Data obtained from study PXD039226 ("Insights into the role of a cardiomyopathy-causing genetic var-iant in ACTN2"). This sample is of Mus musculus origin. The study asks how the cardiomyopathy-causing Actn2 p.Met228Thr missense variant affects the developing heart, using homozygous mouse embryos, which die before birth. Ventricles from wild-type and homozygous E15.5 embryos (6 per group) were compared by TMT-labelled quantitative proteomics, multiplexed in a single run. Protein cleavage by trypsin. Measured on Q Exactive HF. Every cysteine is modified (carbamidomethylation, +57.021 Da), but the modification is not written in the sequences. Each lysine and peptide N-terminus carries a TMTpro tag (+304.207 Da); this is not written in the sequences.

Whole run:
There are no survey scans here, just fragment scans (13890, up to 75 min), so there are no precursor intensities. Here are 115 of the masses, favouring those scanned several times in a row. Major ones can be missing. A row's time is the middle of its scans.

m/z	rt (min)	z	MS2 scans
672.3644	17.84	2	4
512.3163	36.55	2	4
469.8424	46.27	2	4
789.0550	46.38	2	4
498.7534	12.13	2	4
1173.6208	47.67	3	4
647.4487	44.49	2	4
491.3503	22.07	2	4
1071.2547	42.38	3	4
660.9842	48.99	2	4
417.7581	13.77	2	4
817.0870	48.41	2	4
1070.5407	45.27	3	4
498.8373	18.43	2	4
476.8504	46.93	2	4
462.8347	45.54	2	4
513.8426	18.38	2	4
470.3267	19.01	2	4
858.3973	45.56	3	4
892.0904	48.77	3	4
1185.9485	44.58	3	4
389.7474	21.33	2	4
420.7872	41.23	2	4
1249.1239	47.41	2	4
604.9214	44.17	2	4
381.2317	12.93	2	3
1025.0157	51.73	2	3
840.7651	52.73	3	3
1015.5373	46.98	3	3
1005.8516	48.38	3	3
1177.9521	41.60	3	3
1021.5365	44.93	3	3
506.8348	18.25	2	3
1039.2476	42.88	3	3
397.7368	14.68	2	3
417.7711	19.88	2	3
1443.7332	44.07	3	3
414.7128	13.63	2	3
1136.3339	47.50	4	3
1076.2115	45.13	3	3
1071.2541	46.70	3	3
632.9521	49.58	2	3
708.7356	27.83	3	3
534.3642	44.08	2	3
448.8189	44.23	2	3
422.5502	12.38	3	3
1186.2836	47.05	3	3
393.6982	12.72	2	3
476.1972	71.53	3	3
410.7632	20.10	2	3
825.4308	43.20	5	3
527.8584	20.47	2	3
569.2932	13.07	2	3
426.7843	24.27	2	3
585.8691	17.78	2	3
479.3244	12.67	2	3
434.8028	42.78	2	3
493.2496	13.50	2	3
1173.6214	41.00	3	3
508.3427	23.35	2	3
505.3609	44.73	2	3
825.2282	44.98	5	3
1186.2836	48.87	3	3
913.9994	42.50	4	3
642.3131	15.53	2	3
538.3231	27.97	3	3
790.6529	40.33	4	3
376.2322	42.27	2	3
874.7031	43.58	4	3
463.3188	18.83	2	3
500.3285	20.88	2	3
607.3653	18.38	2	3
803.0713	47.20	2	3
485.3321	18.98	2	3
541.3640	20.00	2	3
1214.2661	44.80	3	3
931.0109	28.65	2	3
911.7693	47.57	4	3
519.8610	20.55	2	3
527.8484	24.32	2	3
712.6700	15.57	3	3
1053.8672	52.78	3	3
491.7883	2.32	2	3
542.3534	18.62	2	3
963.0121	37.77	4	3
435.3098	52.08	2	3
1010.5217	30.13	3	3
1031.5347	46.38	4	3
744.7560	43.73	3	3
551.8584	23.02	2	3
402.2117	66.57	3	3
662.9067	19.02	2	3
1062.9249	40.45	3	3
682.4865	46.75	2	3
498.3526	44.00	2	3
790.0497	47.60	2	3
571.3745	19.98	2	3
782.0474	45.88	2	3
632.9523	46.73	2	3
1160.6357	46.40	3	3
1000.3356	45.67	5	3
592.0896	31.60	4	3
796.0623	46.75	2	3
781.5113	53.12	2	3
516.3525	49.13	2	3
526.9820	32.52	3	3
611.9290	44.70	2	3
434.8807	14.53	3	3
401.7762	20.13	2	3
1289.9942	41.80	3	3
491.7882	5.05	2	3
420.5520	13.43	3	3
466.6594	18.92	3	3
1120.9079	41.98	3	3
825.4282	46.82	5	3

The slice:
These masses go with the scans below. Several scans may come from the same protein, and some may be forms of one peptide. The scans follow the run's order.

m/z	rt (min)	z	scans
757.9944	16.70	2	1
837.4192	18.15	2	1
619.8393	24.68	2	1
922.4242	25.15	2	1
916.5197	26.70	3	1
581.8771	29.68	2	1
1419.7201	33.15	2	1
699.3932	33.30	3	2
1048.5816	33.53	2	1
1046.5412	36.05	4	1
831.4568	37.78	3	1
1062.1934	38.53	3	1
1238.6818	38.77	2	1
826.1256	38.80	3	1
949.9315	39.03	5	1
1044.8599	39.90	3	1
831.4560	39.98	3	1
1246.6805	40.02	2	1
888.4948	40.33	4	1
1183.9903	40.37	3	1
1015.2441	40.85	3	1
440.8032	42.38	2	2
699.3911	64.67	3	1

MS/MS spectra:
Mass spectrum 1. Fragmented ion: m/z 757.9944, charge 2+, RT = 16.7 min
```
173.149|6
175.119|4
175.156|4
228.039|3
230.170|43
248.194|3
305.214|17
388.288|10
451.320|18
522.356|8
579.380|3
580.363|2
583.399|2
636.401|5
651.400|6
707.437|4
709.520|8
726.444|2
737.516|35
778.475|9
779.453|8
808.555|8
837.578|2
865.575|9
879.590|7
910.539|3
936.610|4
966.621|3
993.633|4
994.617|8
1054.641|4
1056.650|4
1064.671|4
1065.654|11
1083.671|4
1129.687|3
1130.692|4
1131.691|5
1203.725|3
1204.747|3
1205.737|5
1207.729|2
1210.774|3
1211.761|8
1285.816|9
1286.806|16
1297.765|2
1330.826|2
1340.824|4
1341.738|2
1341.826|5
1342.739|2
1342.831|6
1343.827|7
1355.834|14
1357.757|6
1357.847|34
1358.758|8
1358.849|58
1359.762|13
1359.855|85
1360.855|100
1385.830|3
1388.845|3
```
Leading candidate: KAAGGAK [99%]
From: Histone H1.4 (H1-4, P43274)
Marked peaks:
- 305.214: intact tag
- 451.320: y1
- 522.356: y2
- 579.380: y3
- 636.401: y4
- 707.437: y5
- 709.520: a1
- 737.516: b1
- 778.475: y6
- 808.555: b2
- 879.590: b3
- 936.610: b4
- 993.633: b5
- 1064.671: b6

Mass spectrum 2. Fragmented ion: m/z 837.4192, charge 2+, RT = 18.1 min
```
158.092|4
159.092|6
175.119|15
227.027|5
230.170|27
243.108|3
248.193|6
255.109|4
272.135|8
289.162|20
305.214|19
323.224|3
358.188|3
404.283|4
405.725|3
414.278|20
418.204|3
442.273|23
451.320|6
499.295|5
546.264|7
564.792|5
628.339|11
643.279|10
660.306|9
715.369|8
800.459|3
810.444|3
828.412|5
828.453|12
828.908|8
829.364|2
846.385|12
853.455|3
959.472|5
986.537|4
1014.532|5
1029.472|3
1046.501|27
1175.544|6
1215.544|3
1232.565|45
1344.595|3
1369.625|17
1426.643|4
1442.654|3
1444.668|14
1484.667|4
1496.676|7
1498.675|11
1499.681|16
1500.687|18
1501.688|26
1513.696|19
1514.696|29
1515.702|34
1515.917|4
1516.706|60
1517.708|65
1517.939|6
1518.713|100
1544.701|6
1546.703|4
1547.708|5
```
Leading candidate: HGESLWNQENR [99%]
From: Phosphoglycerate mutase 2 (Pgam2, O70250)
Marked peaks:
- 158.092: y1-NH3
- 159.092: immonium W
- 175.119: y1
- 272.135: y2-NH3
- 289.162: y2
- 305.214: intact tag
- 405.725: b5-H2O++
- 414.278: a1
- 418.204: y3
- 442.273: b1
- 499.295: b2
- 546.264: y4
- 564.792: b7++
- 628.339: b3
- 643.279: y5-NH3
- 660.306: y5
- 715.369: b4
- 800.459: a5
- 810.444: b5-H2O
- 828.412: prec-H2O++
- 828.453: b5
- 828.908: prec-NH3++
- 829.364: y6-NH3
- 846.385: y6
- 959.472: y7
- 986.537: a6
- 1014.532: b6
- 1029.472: y8-NH3
- 1046.501: y8
- 1175.544: y9
- 1215.544: y10-NH3
- 1232.565: y10

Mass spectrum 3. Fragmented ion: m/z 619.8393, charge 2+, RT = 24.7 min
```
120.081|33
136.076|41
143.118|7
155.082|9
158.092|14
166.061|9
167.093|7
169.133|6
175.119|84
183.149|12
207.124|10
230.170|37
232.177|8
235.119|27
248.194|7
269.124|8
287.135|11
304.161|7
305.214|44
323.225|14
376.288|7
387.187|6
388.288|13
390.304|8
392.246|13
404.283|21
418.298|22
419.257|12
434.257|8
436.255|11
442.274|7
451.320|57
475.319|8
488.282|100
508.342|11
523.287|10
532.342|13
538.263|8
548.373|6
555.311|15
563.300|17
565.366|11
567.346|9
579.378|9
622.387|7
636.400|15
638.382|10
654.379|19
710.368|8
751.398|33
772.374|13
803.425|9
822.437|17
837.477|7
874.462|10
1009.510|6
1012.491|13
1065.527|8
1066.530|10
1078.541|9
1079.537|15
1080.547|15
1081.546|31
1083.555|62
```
Leading candidate: MSLDAIER [99%]
From: Carnitine O-palmitoyltransferase 1, muscle isoform (Cpt1b, Q924X2)
Marked peaks:
- 158.092: y1-NH3
- 175.119: y1
- 287.135: y2-NH3
- 304.161: y2
- 305.214: intact tag
- 387.187: int(SLDA)
- 436.255: b1
- 488.282: y4
- 523.287: b2
- 751.398: b4
- 803.425: y7
- 822.437: b5

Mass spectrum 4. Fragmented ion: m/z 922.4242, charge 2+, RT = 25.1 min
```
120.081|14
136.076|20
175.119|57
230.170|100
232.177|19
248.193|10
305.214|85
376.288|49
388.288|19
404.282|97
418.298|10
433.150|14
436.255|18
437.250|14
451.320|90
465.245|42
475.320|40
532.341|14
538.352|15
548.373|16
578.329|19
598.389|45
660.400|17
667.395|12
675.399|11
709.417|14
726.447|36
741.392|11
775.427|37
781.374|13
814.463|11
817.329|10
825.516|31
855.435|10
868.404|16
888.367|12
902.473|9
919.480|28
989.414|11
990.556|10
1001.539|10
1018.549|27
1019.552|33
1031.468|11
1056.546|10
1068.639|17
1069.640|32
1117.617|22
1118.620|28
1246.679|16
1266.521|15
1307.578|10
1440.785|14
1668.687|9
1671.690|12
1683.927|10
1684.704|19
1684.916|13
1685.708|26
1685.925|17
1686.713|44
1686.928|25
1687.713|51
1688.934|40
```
Leading candidate: CIYNTAGFYCDR [99%]
From: Laminin subunit gamma-1 (Lamc1, P02468)
Marked peaks:
- 120.081: immonium F
- 136.076: immonium Y
- 175.119: y1
- 305.214: intact tag
- 433.150: y3-NH3
- 437.250: a1
- 465.245: b1
- 578.329: b2
- 741.392: b3
- 817.329: y6
- 855.435: b4
- 888.367: y7
- 989.414: y8
- 1266.521: y10

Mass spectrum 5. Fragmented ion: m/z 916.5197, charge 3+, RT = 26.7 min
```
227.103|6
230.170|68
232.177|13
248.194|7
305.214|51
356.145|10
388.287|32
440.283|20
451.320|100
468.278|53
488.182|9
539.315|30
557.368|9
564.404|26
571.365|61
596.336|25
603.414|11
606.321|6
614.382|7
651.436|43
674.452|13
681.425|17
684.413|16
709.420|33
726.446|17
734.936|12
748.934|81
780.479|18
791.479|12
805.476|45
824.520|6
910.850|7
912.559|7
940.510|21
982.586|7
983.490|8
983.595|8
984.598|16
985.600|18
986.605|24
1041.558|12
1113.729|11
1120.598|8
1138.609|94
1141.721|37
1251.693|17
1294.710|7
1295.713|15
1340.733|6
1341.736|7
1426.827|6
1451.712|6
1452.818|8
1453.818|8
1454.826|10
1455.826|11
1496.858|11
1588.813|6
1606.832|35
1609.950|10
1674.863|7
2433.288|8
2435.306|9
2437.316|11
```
Leading candidate: YAGLKPEELPTCESLK [99%]
From: Phosphoglycerate mutase 2 (Pgam2, O70250)
Marked peaks:
- 227.103: int(PE)
- 305.214: intact tag
- 356.145: int(PEE)
- 440.283: a1
- 451.320: y1
- 468.278: b1
- 488.182: int(PTCE)
- 539.315: b2
- 564.404: y2
- 571.365: b5++
- 596.336: b3
- 603.414: int(GLK)
- 651.436: y3
- 674.452: int(AGLK)
- 681.425: a4
- 684.413: b7++
- 709.420: b4
- 748.934: b8++
- 780.479: y4
- 805.476: b9++
- 910.850: prec-NH3+++
- 940.510: y5
- 1041.558: y6
- 1113.729: a5
- 1120.598: y7-H2O
- 1138.609: y7
- 1141.721: b5
- 1251.693: y8
- 1496.858: b8
- 1588.813: y11-H2O
- 1606.832: y11
- 1609.950: b9

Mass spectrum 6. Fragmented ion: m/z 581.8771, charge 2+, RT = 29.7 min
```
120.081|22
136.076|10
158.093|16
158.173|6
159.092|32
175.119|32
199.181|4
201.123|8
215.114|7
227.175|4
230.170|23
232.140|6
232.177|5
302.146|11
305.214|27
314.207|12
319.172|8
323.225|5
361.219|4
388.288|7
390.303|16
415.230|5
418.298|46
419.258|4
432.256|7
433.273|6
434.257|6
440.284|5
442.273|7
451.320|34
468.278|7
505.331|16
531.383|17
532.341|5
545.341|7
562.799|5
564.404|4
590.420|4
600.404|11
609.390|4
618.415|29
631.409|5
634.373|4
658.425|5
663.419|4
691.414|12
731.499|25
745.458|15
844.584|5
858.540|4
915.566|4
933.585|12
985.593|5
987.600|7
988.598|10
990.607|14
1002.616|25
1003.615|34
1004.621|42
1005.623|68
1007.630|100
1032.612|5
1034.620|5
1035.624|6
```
Leading candidate: LSLLLSGR [99%]
From: Popeye domain-containing protein 2 (Popdc2, Q9ES82)
Marked peaks:
- 158.093: y1-NH3
- 175.119: y1
- 215.114: y2-NH3
- 232.140: y2
- 302.146: y3-NH3
- 305.214: intact tag
- 314.207: int(SLL)
- 319.172: y3
- 390.303: a1
- 415.230: y4-NH3
- 418.298: b1
- 432.256: y4
- 505.331: b2
- 545.341: y5
- 590.420: a3
- 600.404: b3-H2O
- 618.415: b3
- 658.425: y6
- 731.499: b4
- 745.458: y7
- 844.584: b5

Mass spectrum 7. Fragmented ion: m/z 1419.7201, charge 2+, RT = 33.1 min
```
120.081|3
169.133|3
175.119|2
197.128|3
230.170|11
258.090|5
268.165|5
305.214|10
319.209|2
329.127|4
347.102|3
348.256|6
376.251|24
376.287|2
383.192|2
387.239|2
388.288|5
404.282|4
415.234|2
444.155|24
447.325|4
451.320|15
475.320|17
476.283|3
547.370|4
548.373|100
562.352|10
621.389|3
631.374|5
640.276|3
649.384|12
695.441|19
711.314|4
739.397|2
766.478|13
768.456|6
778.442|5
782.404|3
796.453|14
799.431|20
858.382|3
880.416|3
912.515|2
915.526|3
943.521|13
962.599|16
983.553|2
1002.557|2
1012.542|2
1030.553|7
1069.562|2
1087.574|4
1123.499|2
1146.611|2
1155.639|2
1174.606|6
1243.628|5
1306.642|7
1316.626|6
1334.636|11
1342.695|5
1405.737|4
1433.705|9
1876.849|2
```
Leading candidate: AVSSFFSGSCVPCADPVAFPK [90%]
From: Serotransferrin (Tf, Q921I1)
Marked peaks:
- 120.081: immonium F
- 169.133: int(VP-CO)
- 197.128: int(VP)
- 258.090: int(PC)
- 268.165: int(PVA)
- 305.214: intact tag
- 329.127: int(PCA)
- 347.102: int(CAD)
- 348.256: a1
- 376.251: b1
- 383.192: int(ADPV)
- 415.234: int(PVAF)
- 444.155: int(PCAD)
- 447.325: a2
- 451.320: y1
- 475.320: b2
- 548.373: y2
- 562.352: b3
- 621.389: a4
- 631.374: b4-H2O
- 640.276: int(PCADPV)
- 649.384: b4
- 695.441: y3
- 766.478: y4
- 768.456: a5
- 778.442: b5-H2O
- 796.453: b5
- 915.526: a6
- 943.521: b6
- 962.599: y6
- 1002.557: a7
- 1012.542: b7-H2O
- 1030.553: b7
- 1069.562: b8-H2O
- 1087.574: b8
- 1146.611: a9
- 1174.606: b9
- 1306.642: a10
- 1316.626: b10-H2O
- 1334.636: b10
- 1405.737: y10
- 1433.705: b11
- 1876.849: b15

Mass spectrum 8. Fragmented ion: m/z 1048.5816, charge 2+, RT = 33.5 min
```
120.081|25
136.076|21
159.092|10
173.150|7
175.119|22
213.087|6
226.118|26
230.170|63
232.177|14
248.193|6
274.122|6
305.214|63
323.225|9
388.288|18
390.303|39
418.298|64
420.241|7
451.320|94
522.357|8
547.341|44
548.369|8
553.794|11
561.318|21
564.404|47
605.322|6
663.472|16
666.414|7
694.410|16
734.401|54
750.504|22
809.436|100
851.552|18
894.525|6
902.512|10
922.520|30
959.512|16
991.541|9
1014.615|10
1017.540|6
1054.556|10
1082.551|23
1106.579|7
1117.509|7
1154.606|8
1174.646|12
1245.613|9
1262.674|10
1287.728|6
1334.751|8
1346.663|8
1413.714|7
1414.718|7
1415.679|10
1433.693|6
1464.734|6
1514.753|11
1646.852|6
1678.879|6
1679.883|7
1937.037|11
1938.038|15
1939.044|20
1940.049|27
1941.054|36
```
Leading candidate: IEFDICYTSVLK [99%]
From: Phosphoglycerate mutase 2 (Pgam2, O70250)
Marked peaks:
- 120.081: immonium F
- 136.076: immonium Y
- 274.122: int(IC)
- 305.214: intact tag
- 390.303: a1
- 418.298: b1
- 451.320: y1
- 547.341: b2
- 564.404: y2
- 663.472: y3
- 666.414: a3
- 694.410: b3
- 750.504: y4
- 809.436: b4
- 851.552: y5
- 894.525: a5
- 922.520: b5
- 1014.615: y6
- 1054.556: a6
- 1082.551: b6
- 1174.646: y7
- 1245.613: b7
- 1287.728: y8
- 1346.663: b8
- 1415.679: b9-H2O
- 1433.693: b9
- 1514.753: b10-H2O
- 1678.879: y11
- 1679.883: y11 isotope

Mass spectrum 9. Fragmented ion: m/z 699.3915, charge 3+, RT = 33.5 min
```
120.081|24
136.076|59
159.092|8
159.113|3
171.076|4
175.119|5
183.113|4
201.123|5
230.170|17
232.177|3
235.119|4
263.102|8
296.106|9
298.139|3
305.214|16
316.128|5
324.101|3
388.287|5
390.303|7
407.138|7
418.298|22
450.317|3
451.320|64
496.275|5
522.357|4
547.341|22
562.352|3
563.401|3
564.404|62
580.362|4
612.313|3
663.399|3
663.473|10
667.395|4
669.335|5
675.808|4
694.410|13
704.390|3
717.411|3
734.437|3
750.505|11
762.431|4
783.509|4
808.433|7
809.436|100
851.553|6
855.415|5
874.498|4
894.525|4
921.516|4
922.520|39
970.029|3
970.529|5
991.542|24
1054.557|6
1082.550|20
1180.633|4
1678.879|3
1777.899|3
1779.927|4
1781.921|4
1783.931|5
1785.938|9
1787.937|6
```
The same neutral mass as scan 8, at another charge and at about the same time. The peaks in common include scan 8's b5, b6, y1, y2, y3, y4, y5 and y11.
Leading candidate: IEFDICYTSVLK [99%]
From: Phosphoglycerate mutase 2 (Pgam2, O70250)
Marked peaks:
- 120.081: immonium F
- 136.076: immonium Y
- 263.102: int(FD)
- 296.106: int(CY-CO)
- 305.214: intact tag
- 324.101: int(CY)
- 390.303: a1
- 418.298: b1
- 451.320: y1
- 547.341: b2
- 564.404: y2
- 663.473: y3
- 694.410: b3
- 750.505: y4
- 809.436: b4
- 851.553: y5
- 894.525: a5
- 922.520: b5
- 1054.557: a6
- 1082.550: b6
- 1678.879: y11

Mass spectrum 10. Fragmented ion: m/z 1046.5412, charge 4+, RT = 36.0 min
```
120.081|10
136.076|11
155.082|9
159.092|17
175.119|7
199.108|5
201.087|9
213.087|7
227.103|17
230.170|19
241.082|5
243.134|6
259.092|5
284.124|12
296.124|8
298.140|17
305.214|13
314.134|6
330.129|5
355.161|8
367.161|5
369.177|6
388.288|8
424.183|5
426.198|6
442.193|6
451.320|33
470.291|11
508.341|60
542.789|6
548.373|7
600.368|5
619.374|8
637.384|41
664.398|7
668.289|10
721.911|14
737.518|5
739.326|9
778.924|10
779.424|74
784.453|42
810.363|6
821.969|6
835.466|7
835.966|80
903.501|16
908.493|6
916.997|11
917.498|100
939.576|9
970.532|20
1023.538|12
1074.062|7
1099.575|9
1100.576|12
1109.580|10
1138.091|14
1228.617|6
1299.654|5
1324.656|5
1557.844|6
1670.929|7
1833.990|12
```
Leading candidate: unassigned

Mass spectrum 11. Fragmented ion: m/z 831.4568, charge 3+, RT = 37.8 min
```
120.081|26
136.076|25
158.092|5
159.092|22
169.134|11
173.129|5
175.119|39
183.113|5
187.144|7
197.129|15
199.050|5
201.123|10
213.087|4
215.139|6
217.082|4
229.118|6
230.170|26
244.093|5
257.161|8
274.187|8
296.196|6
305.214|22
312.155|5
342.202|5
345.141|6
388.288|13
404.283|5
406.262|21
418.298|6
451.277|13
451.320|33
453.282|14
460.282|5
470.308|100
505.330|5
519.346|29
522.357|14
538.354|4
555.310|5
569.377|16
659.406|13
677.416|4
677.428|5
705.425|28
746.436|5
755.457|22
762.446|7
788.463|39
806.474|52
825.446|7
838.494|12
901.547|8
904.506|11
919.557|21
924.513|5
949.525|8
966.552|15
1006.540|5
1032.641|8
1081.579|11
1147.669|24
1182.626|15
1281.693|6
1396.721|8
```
Leading candidate: TLWTILDVTDQM[+15.9949]WVPVVR [99%]
From: Phosphoglycerate mutase 2 (Pgam2, O70250)
Marked peaks:
- 158.092: y1-NH3
- 159.092: immonium W
- 169.134: int(VP-CO)
- 173.129: int(VT-CO)
- 175.119: y1
- 183.113: int(VT-H2O)
- 187.144: int(TI-CO)
- 197.129: int(VP)
- 201.123: int(VT)
- 215.139: int(TI)
- 217.082: int(TD)
- 229.118: int(LD)
- 244.093: int(DQ)
- 257.161: y2-NH3
- 274.187: y2
- 296.196: int(VPV)
- 305.214: intact tag
- 342.202: int(ILD)
- 345.141: int(TDQ)
- 406.262: b1
- 453.282: y4-NH3
- 470.308: y4
- 519.346: b2
- 569.377: y5
- 677.428: a3
- 705.425: b3
- 755.457: y6
- 788.463: b4-H2O
- 806.474: b4
- 825.446: prec-H2O+++
- 838.494: y7-CH4SO
- 901.547: b5-H2O
- 919.557: b5
- 966.552: y8-CH4SO
- 1032.641: b6
- 1081.579: y9-CH4SO
- 1147.669: b7
- 1182.626: y10-CH4SO
- 1281.693: y11-CH4SO
- 1396.721: y12-CH4SO

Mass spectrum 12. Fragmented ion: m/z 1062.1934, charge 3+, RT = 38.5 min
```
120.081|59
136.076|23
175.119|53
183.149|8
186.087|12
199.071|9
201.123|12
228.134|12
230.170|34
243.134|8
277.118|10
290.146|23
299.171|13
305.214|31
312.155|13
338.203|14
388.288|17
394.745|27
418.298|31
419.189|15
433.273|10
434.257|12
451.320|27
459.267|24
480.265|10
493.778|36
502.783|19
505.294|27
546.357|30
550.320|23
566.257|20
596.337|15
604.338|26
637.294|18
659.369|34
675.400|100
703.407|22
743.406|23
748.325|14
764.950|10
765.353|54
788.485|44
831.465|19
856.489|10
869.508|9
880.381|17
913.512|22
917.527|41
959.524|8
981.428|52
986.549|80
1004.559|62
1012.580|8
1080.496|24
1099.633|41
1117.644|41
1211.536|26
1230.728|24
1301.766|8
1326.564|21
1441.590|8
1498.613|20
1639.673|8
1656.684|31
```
Leading candidate: LQELESLIANLGTGDDMVTDQAFEDR [99%]
From: Laminin subunit gamma-1 (Lamc1, P02468)
Marked peaks:
- 120.081: immonium F
- 175.119: y1
- 186.087: int(AN)
- 201.123: int(SL)
- 228.134: int(NL)
- 243.134: int(EL)
- 277.118: int(FE)
- 290.146: y2
- 299.171: int(IAN)
- 305.214: intact tag
- 418.298: b1
- 419.189: y3
- 546.357: b2
- 566.257: y4
- 637.294: y5
- 675.400: b3
- 748.325: y6-NH3
- 765.353: y6
- 788.485: b4
- 880.381: y7
- 917.527: b5
- 981.428: y8
- 986.549: b6-H2O
- 1004.559: b6
- 1080.496: y9
- 1099.633: b7-H2O
- 1117.644: b7
- 1211.536: y10
- 1230.728: b8
- 1301.766: b9
- 1326.564: y11
- 1441.590: y12
- 1498.613: y13
- 1656.684: y15

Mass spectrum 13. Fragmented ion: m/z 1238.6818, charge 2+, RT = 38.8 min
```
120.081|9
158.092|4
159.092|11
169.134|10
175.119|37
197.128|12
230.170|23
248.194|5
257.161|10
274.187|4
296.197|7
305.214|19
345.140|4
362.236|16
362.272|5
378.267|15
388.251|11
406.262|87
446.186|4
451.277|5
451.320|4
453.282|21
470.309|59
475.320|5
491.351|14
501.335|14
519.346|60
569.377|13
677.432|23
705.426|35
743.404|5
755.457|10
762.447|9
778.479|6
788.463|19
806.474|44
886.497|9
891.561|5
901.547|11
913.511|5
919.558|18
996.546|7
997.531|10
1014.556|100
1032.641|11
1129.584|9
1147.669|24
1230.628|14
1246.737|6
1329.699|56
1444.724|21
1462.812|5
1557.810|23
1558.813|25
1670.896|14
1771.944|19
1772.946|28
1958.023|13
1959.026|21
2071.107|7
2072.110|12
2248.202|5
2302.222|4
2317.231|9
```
Compared with scan 11, the neutral mass is about 16.00 Da lighter. The peaks in common include scan 11's b5, b6, b7, y1, y2, y4, y5 and y6.
Leading candidate: TLWTILDVTDQMWVPVVR [99%]
From: Phosphoglycerate mutase 2 (Pgam2, O70250)
Marked peaks:
- 158.092: y1-NH3
- 159.092: immonium W
- 169.134: int(VP-CO)
- 175.119: y1
- 197.128: int(VP)
- 257.161: y2-NH3
- 274.187: y2
- 296.197: int(VPV)
- 305.214: intact tag
- 345.140: int(TDQ)
- 378.267: a1
- 406.262: b1
- 446.186: int(QMW)
- 453.282: y4-NH3
- 470.309: y4
- 491.351: a2
- 501.335: b2-H2O
- 519.346: b2
- 569.377: y5
- 677.432: a3
- 705.426: b3
- 755.457: y6
- 778.479: a4
- 788.463: b4-H2O
- 806.474: b4
- 886.497: y7
- 891.561: a5
- 901.547: b5-H2O
- 919.558: b5
- 997.531: y8-NH3
- 1014.556: y8
- 1032.641: b6
- 1129.584: y9
- 1147.669: b7
- 1230.628: y10
- 1246.737: b8
- 1329.699: y11
- 1444.724: y12
- 1462.812: b10
- 1557.810: y13
- 1558.813: y13 isotope
- 1670.896: y14
- 1771.944: y15
- 1772.946: y15 isotope
- 1958.023: y16
- 1959.026: y16 isotope
- 2071.107: y17
- 2072.110: y17 isotope

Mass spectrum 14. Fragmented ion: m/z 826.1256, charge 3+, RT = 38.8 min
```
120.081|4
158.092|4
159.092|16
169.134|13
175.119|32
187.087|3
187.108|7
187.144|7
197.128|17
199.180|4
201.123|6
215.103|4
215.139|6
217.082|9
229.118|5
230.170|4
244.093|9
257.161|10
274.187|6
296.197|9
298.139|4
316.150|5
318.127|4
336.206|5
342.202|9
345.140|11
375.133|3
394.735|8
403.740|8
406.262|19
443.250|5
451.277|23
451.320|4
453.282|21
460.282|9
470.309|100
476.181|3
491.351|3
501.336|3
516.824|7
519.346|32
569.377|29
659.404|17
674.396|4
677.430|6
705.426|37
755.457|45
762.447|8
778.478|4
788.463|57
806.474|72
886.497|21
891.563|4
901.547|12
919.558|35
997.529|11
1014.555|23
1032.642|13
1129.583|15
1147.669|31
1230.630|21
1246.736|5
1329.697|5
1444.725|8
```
Same neutral mass as scan 13, at another charge and at about the same time. Recurring here: scan 13's y5, y6, y7, y8, y9, y10, y11 and y12.
Leading candidate: TLWTILDVTDQMWVPVVR [99%]
From: Phosphoglycerate mutase 2 (Pgam2, O70250)
Marked peaks:
- 158.092: y1-NH3
- 159.092: immonium W
- 169.134: int(VP-CO)
- 175.119: y1
- 187.108: int(DV-CO)
- 187.144: int(TI-CO)
- 197.128: int(VP)
- 201.123: int(VT)
- 215.103: int(DV)
- 215.139: int(TI)
- 217.082: int(TD)
- 229.118: int(LD)
- 244.093: int(DQ)
- 257.161: y2-NH3
- 274.187: y2
- 296.197: int(VPV)
- 298.139: int(DVT-H2O)
- 316.150: int(DVT)
- 318.127: int(MW)
- 342.202: int(ILD)
- 345.140: int(TDQ)
- 375.133: int(DQM)
- 406.262: b1
- 443.250: int(TILD)
- 453.282: y4-NH3
- 470.309: y4
- 476.181: int(TDQM)
- 491.351: a2
- 501.336: b2-H2O
- 519.346: b2
- 569.377: y5
- 677.430: a3
- 705.426: b3
- 755.457: y6
- 778.478: a4
- 788.463: b4-H2O
- 806.474: b4
- 886.497: y7
- 891.563: a5
- 901.547: b5-H2O
- 919.558: b5
- 997.529: y8-NH3
- 1014.555: y8
- 1032.642: b6
- 1129.583: y9
- 1147.669: b7
- 1230.630: y10
- 1246.736: b8
- 1329.697: y11
- 1444.725: y12

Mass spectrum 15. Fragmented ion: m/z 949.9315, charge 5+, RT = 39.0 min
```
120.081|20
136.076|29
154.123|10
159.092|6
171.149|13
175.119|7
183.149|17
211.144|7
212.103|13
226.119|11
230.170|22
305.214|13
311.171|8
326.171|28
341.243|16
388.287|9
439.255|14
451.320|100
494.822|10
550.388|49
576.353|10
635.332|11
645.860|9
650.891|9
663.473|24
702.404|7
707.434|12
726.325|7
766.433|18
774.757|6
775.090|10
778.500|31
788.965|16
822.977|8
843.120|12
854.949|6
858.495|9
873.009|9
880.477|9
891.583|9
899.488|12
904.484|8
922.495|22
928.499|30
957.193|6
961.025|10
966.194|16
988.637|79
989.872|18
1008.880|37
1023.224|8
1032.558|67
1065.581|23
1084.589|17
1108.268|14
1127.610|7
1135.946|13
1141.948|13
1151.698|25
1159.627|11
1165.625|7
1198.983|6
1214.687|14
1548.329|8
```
Leading candidate: no peptide assigned

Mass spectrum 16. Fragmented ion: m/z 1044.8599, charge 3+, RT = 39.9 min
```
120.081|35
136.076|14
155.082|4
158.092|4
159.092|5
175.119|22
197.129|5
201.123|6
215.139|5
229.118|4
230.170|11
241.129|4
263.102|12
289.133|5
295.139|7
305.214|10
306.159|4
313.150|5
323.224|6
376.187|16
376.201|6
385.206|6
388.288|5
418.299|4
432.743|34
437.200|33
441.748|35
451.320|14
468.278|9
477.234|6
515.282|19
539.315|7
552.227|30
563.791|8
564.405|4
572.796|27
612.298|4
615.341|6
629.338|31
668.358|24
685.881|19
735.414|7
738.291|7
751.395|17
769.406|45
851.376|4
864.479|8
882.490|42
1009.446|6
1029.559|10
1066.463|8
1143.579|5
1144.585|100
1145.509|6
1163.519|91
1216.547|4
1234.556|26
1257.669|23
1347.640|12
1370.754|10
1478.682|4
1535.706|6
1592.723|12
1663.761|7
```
Leading candidate: YAETLFDILVAGGMLAPGGTLADDMMR [99%]
From: eIF5-mimic protein 2 (Bzw1, Q9CQC6)
Marked peaks:
- 120.081: immonium F
- 136.076: immonium Y
- 155.082: int(PG)
- 158.092: y1-NH3
- 175.119: y1
- 197.129: int(TL-H2O)
- 201.123: int(DI-CO)
- 215.139: int(TL)
- 229.118: int(DI)
- 263.102: int(FD)
- 289.133: y2-NH3
- 305.214: intact tag
- 306.159: y2
- 313.150: int(PGGT)
- 376.187: int(LFD)
- 437.200: y3
- 468.278: b1
- 477.234: int(TLFD)
- 539.315: b2
- 552.227: y4
- 668.358: b3
- 738.291: y6
- 751.395: b4-H2O
- 769.406: b4
- 851.376: y7
- 864.479: b5-H2O
- 882.490: b5
- 1009.446: y9
- 1029.559: b6
- 1066.463: y10
- 1144.585: b7
- 1145.509: y11-H2O
- 1163.519: y11
- 1216.547: y12-H2O
- 1234.556: y12
- 1257.669: b8
- 1347.640: y13
- 1370.754: b9
- 1478.682: y14
- 1535.706: y15
- 1592.723: y16
- 1663.761: y17

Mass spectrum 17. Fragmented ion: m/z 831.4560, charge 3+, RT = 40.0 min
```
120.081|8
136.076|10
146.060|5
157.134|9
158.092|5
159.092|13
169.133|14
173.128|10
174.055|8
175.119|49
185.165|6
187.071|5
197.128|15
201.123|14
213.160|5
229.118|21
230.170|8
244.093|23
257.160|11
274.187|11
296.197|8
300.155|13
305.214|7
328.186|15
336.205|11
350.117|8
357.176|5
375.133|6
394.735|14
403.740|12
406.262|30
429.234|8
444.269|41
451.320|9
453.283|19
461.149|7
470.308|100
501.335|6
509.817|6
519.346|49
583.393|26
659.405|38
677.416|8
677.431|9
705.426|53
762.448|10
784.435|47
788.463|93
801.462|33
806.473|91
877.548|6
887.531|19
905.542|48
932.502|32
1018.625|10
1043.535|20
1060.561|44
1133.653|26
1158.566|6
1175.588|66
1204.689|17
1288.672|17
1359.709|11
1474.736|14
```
Same precursor as scan 11, but 2 min later. Recurring here: that scan's b1, b2, b3, b4, y1, y2 and y4.
Leading candidate: TLWTILDVTDQM[+15.9949]WVPVVR [90%]
From: Phosphoglycerate mutase 2 (Pgam2, O70250)
Marked peaks:
- 158.092: y1-NH3
- 159.092: immonium W
- 175.119: y1
- 257.160: y2-NH3
- 274.187: y2
- 296.197: int(VPV)
- 305.214: intact tag
- 328.186: int(LDV)
- 406.262: b1
- 429.234: int(LDVT)
- 453.283: y4-NH3
- 470.308: y4
- 501.335: b2-H2O
- 519.346: b2
- 677.431: a3
- 705.426: b3
- 788.463: b4-H2O
- 806.473: b4

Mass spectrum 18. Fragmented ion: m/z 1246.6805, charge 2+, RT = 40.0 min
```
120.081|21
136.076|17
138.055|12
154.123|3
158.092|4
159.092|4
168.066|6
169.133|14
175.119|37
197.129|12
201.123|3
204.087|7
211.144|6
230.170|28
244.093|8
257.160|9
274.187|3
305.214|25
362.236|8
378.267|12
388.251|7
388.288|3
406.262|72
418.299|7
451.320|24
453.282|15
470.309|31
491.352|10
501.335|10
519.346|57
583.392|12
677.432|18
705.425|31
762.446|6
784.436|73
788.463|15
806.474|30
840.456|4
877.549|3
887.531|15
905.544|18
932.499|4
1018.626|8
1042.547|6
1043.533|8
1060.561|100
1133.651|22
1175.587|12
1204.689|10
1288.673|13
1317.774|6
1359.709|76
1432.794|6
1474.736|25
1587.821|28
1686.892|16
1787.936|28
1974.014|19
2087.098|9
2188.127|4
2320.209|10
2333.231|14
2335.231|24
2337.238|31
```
Same neutral mass as scan 17, at another charge and at about the same time. Recurring here: that scan's b1, b2, b3, b4, y1, y2 and y4.
Leading candidate: TLWTILDVTDQM[+15.9949]WVPVVR [90%]
From: Phosphoglycerate mutase 2 (Pgam2, O70250)
Marked peaks:
- 158.092: y1-NH3
- 159.092: immonium W
- 175.119: y1
- 257.160: y2-NH3
- 274.187: y2
- 305.214: intact tag
- 378.267: a1
- 406.262: b1
- 453.282: y4-NH3
- 470.309: y4
- 491.352: a2
- 501.335: b2-H2O
- 519.346: b2
- 677.432: a3
- 705.425: b3
- 788.463: b4-H2O
- 806.474: b4
- 1686.892: y14
- 1787.936: y15
- 1974.014: y16
- 2087.098: y17

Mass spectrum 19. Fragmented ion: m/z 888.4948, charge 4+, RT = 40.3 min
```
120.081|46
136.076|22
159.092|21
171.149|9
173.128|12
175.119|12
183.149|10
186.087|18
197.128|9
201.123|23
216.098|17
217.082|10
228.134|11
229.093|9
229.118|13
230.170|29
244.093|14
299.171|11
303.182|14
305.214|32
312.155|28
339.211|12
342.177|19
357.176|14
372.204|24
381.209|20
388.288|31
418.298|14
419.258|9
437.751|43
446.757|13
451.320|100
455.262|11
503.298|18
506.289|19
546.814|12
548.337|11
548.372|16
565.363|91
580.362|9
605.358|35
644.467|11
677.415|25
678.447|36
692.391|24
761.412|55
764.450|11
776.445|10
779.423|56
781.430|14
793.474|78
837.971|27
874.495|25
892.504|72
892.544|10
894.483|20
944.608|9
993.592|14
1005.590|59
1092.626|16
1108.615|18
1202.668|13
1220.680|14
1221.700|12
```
Leading candidate: NSVSSLLSQLNNLLDQLGQLDTVDLNK selected as M+1 [95%]
From: Laminin subunit gamma-1 (Lamc1, P02468)
Marked peaks:
- 173.128: int(SL-CO)
- 186.087: int(GQ)
- 201.123: int(SL)
- 216.098: int(SQ)
- 217.082: int(DT)
- 228.134: int(LN)
- 229.093: int(NN)
- 229.118: int(LD)
- 244.093: int(DQ)
- 299.171: int(QLG)
- 305.214: intact tag
- 342.177: int(LNN)
- 357.176: int(LDQ)
- 419.258: b1
- 451.320: y1
- 455.262: int(LNNL)
- 506.289: b2
- 548.337: y2-NH3
- 565.363: y2
- 605.358: b3
- 678.447: y3
- 692.391: b4
- 761.412: b5-H2O
- 776.445: y4-NH3
- 779.423: b5
- 793.474: y4
- 874.495: b6-H2O
- 892.504: b6
- 892.544: y5
- 993.592: y6
- 1005.590: b7
- 1092.626: b8
- 1108.615: y7
- 1202.668: b9-H2O
- 1220.680: b9
- 1221.700: y8

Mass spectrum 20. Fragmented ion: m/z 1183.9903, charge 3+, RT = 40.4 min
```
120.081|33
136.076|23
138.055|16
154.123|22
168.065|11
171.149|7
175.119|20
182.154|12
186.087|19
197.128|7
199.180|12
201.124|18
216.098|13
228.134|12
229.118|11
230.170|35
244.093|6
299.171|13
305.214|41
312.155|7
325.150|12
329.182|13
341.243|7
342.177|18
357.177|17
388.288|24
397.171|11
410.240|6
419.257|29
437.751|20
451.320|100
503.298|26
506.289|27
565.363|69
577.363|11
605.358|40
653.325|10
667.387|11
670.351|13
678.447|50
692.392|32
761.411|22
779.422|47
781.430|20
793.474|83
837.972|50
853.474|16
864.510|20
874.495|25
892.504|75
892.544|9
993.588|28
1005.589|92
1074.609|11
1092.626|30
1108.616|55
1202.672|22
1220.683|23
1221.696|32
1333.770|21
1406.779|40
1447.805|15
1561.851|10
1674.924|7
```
Leading candidate: NSVSSLLSQLNNLLDQLGQLDTVDLNK [99%]
From: Laminin subunit gamma-1 (Lamc1, P02468)
Marked peaks:
- 186.087: int(GQ)
- 201.124: int(SL)
- 216.098: int(SQ)
- 228.134: int(LN)
- 229.118: int(LD)
- 244.093: int(DQ)
- 299.171: int(QLG)
- 305.214: intact tag
- 329.182: int(LSQ)
- 342.177: int(LNN)
- 357.177: int(LDQ)
- 419.257: b1
- 451.320: y1
- 506.289: b2
- 565.363: y2
- 577.363: a3
- 605.358: b3
- 678.447: y3
- 692.392: b4
- 761.411: b5-H2O
- 779.422: b5
- 793.474: y4
- 864.510: a6
- 874.495: b6-H2O
- 892.504: b6
- 892.544: y5
- 993.588: y6
- 1005.589: b7
- 1074.609: b8-H2O
- 1092.626: b8
- 1108.616: y7
- 1202.672: b9-H2O
- 1220.683: b9
- 1221.696: y8
- 1333.770: b10
- 1406.779: y10
- 1447.805: b11
- 1561.851: b12
- 1674.924: b13

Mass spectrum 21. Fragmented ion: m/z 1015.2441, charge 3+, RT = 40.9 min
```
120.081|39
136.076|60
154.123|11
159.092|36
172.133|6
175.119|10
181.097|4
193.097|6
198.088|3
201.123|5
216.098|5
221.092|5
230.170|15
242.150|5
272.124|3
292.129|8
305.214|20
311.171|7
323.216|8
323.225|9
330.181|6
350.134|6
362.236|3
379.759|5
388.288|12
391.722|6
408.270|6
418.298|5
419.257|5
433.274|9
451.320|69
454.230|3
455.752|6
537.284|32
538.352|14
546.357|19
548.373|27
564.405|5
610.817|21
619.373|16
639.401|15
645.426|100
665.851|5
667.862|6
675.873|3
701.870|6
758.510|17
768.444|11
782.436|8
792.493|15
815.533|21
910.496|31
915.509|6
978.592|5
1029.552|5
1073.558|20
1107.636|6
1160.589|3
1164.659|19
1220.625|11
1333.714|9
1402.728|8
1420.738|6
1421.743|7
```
Leading candidate: NSLYQYFLSYLQSLLLFPPK selected as M+1 [98%]
From: MICOS complex subunit Mic60 (Immt, Q8CAQ8)
Marked peaks:
- 120.081: immonium F
- 136.076: immonium Y
- 198.088: int(QS-H2O)
- 201.123: int(SL)
- 216.098: int(QS)
- 242.150: int(LQ)
- 292.129: int(YQ)
- 305.214: intact tag
- 323.216: y3++
- 419.257: b1
- 451.320: y1
- 548.373: y2
- 619.373: b3
- 645.426: y3
- 782.436: b4
- 792.493: y4
- 910.496: b5
- 1073.558: b6
- 1220.625: b7
- 1333.714: b8
- 1402.728: b9-H2O
- 1420.738: b9
- 1421.743: b9 isotope

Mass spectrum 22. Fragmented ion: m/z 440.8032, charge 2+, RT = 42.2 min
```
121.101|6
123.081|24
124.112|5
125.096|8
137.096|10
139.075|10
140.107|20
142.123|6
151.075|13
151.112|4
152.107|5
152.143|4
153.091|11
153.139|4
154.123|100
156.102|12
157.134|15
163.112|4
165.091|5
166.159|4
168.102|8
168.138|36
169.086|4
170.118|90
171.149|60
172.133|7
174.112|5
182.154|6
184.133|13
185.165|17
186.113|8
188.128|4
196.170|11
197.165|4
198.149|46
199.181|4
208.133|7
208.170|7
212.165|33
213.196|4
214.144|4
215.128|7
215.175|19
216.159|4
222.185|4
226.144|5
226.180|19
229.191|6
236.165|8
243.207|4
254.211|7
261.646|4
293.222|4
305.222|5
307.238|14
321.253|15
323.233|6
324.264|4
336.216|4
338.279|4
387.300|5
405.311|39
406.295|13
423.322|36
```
Leading candidate: no confident match

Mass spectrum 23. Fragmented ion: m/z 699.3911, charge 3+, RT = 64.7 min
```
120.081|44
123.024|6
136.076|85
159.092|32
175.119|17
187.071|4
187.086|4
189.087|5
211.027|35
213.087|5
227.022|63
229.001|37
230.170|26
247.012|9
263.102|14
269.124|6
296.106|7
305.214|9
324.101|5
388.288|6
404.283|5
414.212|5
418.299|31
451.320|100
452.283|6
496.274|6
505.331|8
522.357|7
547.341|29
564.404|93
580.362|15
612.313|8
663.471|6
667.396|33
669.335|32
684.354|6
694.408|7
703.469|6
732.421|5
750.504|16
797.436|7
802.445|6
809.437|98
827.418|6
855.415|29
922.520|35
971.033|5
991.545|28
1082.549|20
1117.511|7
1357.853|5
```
Same precursor as scan 9, but 31 min later. The peaks in common include scan 9's b3, b4, b5, b6, y1, y2, y3 and y4.
Leading candidate: IEFDICYTSVLK [99%]
From: Phosphoglycerate mutase 2 (Pgam2, O70250)
Marked peaks:
- 120.081: immonium F
- 136.076: immonium Y
- 189.087: int(TS)
- 263.102: int(FD)
- 296.106: int(CY-CO)
- 305.214: intact tag
- 324.101: int(CY)
- 418.299: b1
- 451.320: y1
- 547.341: b2
- 564.404: y2
- 663.471: y3
- 694.408: b3
- 750.504: y4
- 809.437: b4
- 922.520: b5
- 1082.549: b6

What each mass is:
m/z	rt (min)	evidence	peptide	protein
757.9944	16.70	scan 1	KAAGGAK	H1-4
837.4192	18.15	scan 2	HGESLWNQENR	Pgam2
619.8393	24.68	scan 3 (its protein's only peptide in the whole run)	MSLDAIER	Cpt1b (rests on one peptide)
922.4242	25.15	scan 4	CIYNTAGFYCDR	Lamc1
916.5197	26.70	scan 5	YAGLKPEELPTCESLK	Pgam2
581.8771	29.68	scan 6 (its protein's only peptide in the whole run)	LSLLLSGR	Popdc2 (rests on one peptide)
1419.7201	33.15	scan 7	AVSSFFSGSCVPCADPVAFPK	Tf
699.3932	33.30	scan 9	IEFDICYTSVLK	Pgam2
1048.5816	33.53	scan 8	IEFDICYTSVLK	Pgam2
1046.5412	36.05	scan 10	unassigned	-
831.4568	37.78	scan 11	TLWTILDVTDQM[+15.9949]WVPVVR	Pgam2
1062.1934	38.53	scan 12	LQELESLIANLGTGDDMVTDQAFEDR	Lamc1
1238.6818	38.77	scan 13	TLWTILDVTDQMWVPVVR	Pgam2
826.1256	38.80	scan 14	TLWTILDVTDQMWVPVVR	Pgam2
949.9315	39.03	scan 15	unassigned	-
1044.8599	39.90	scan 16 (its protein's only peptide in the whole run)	YAETLFDILVAGGMLAPGGTLADDMMR	Bzw1 (rests on one peptide)
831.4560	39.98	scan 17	TLWTILDVTDQM[+15.9949]WVPVVR	Pgam2
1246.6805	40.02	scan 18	TLWTILDVTDQM[+15.9949]WVPVVR	Pgam2
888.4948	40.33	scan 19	NSVSSLLSQLNNLLDQLGQLDTVDLNK selected as M+1	Lamc1
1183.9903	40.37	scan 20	NSVSSLLSQLNNLLDQLGQLDTVDLNK	Lamc1
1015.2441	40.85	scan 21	NSLYQYFLSYLQSLLLFPPK selected as M+1	Immt
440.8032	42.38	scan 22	unassigned	-
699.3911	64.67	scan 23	IEFDICYTSVLK	Pgam2

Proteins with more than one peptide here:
- Scans 2, 5, 8, 9, 11, 13, 14, 17, 18 and 23: 4 peptides of Phosphoglycerate mutase 2 (Pgam2, O70250). These scans cover residues 11-21, 50-61, 66-83 and 142-157 of its 253 residues.
- Scans 4, 12, 19 and 20: 3 peptides of Laminin subunit gamma-1 (Lamc1, P02468). These scans cover residues 850-861, 1047-1072 and 1506-1532 of its 1607 residues.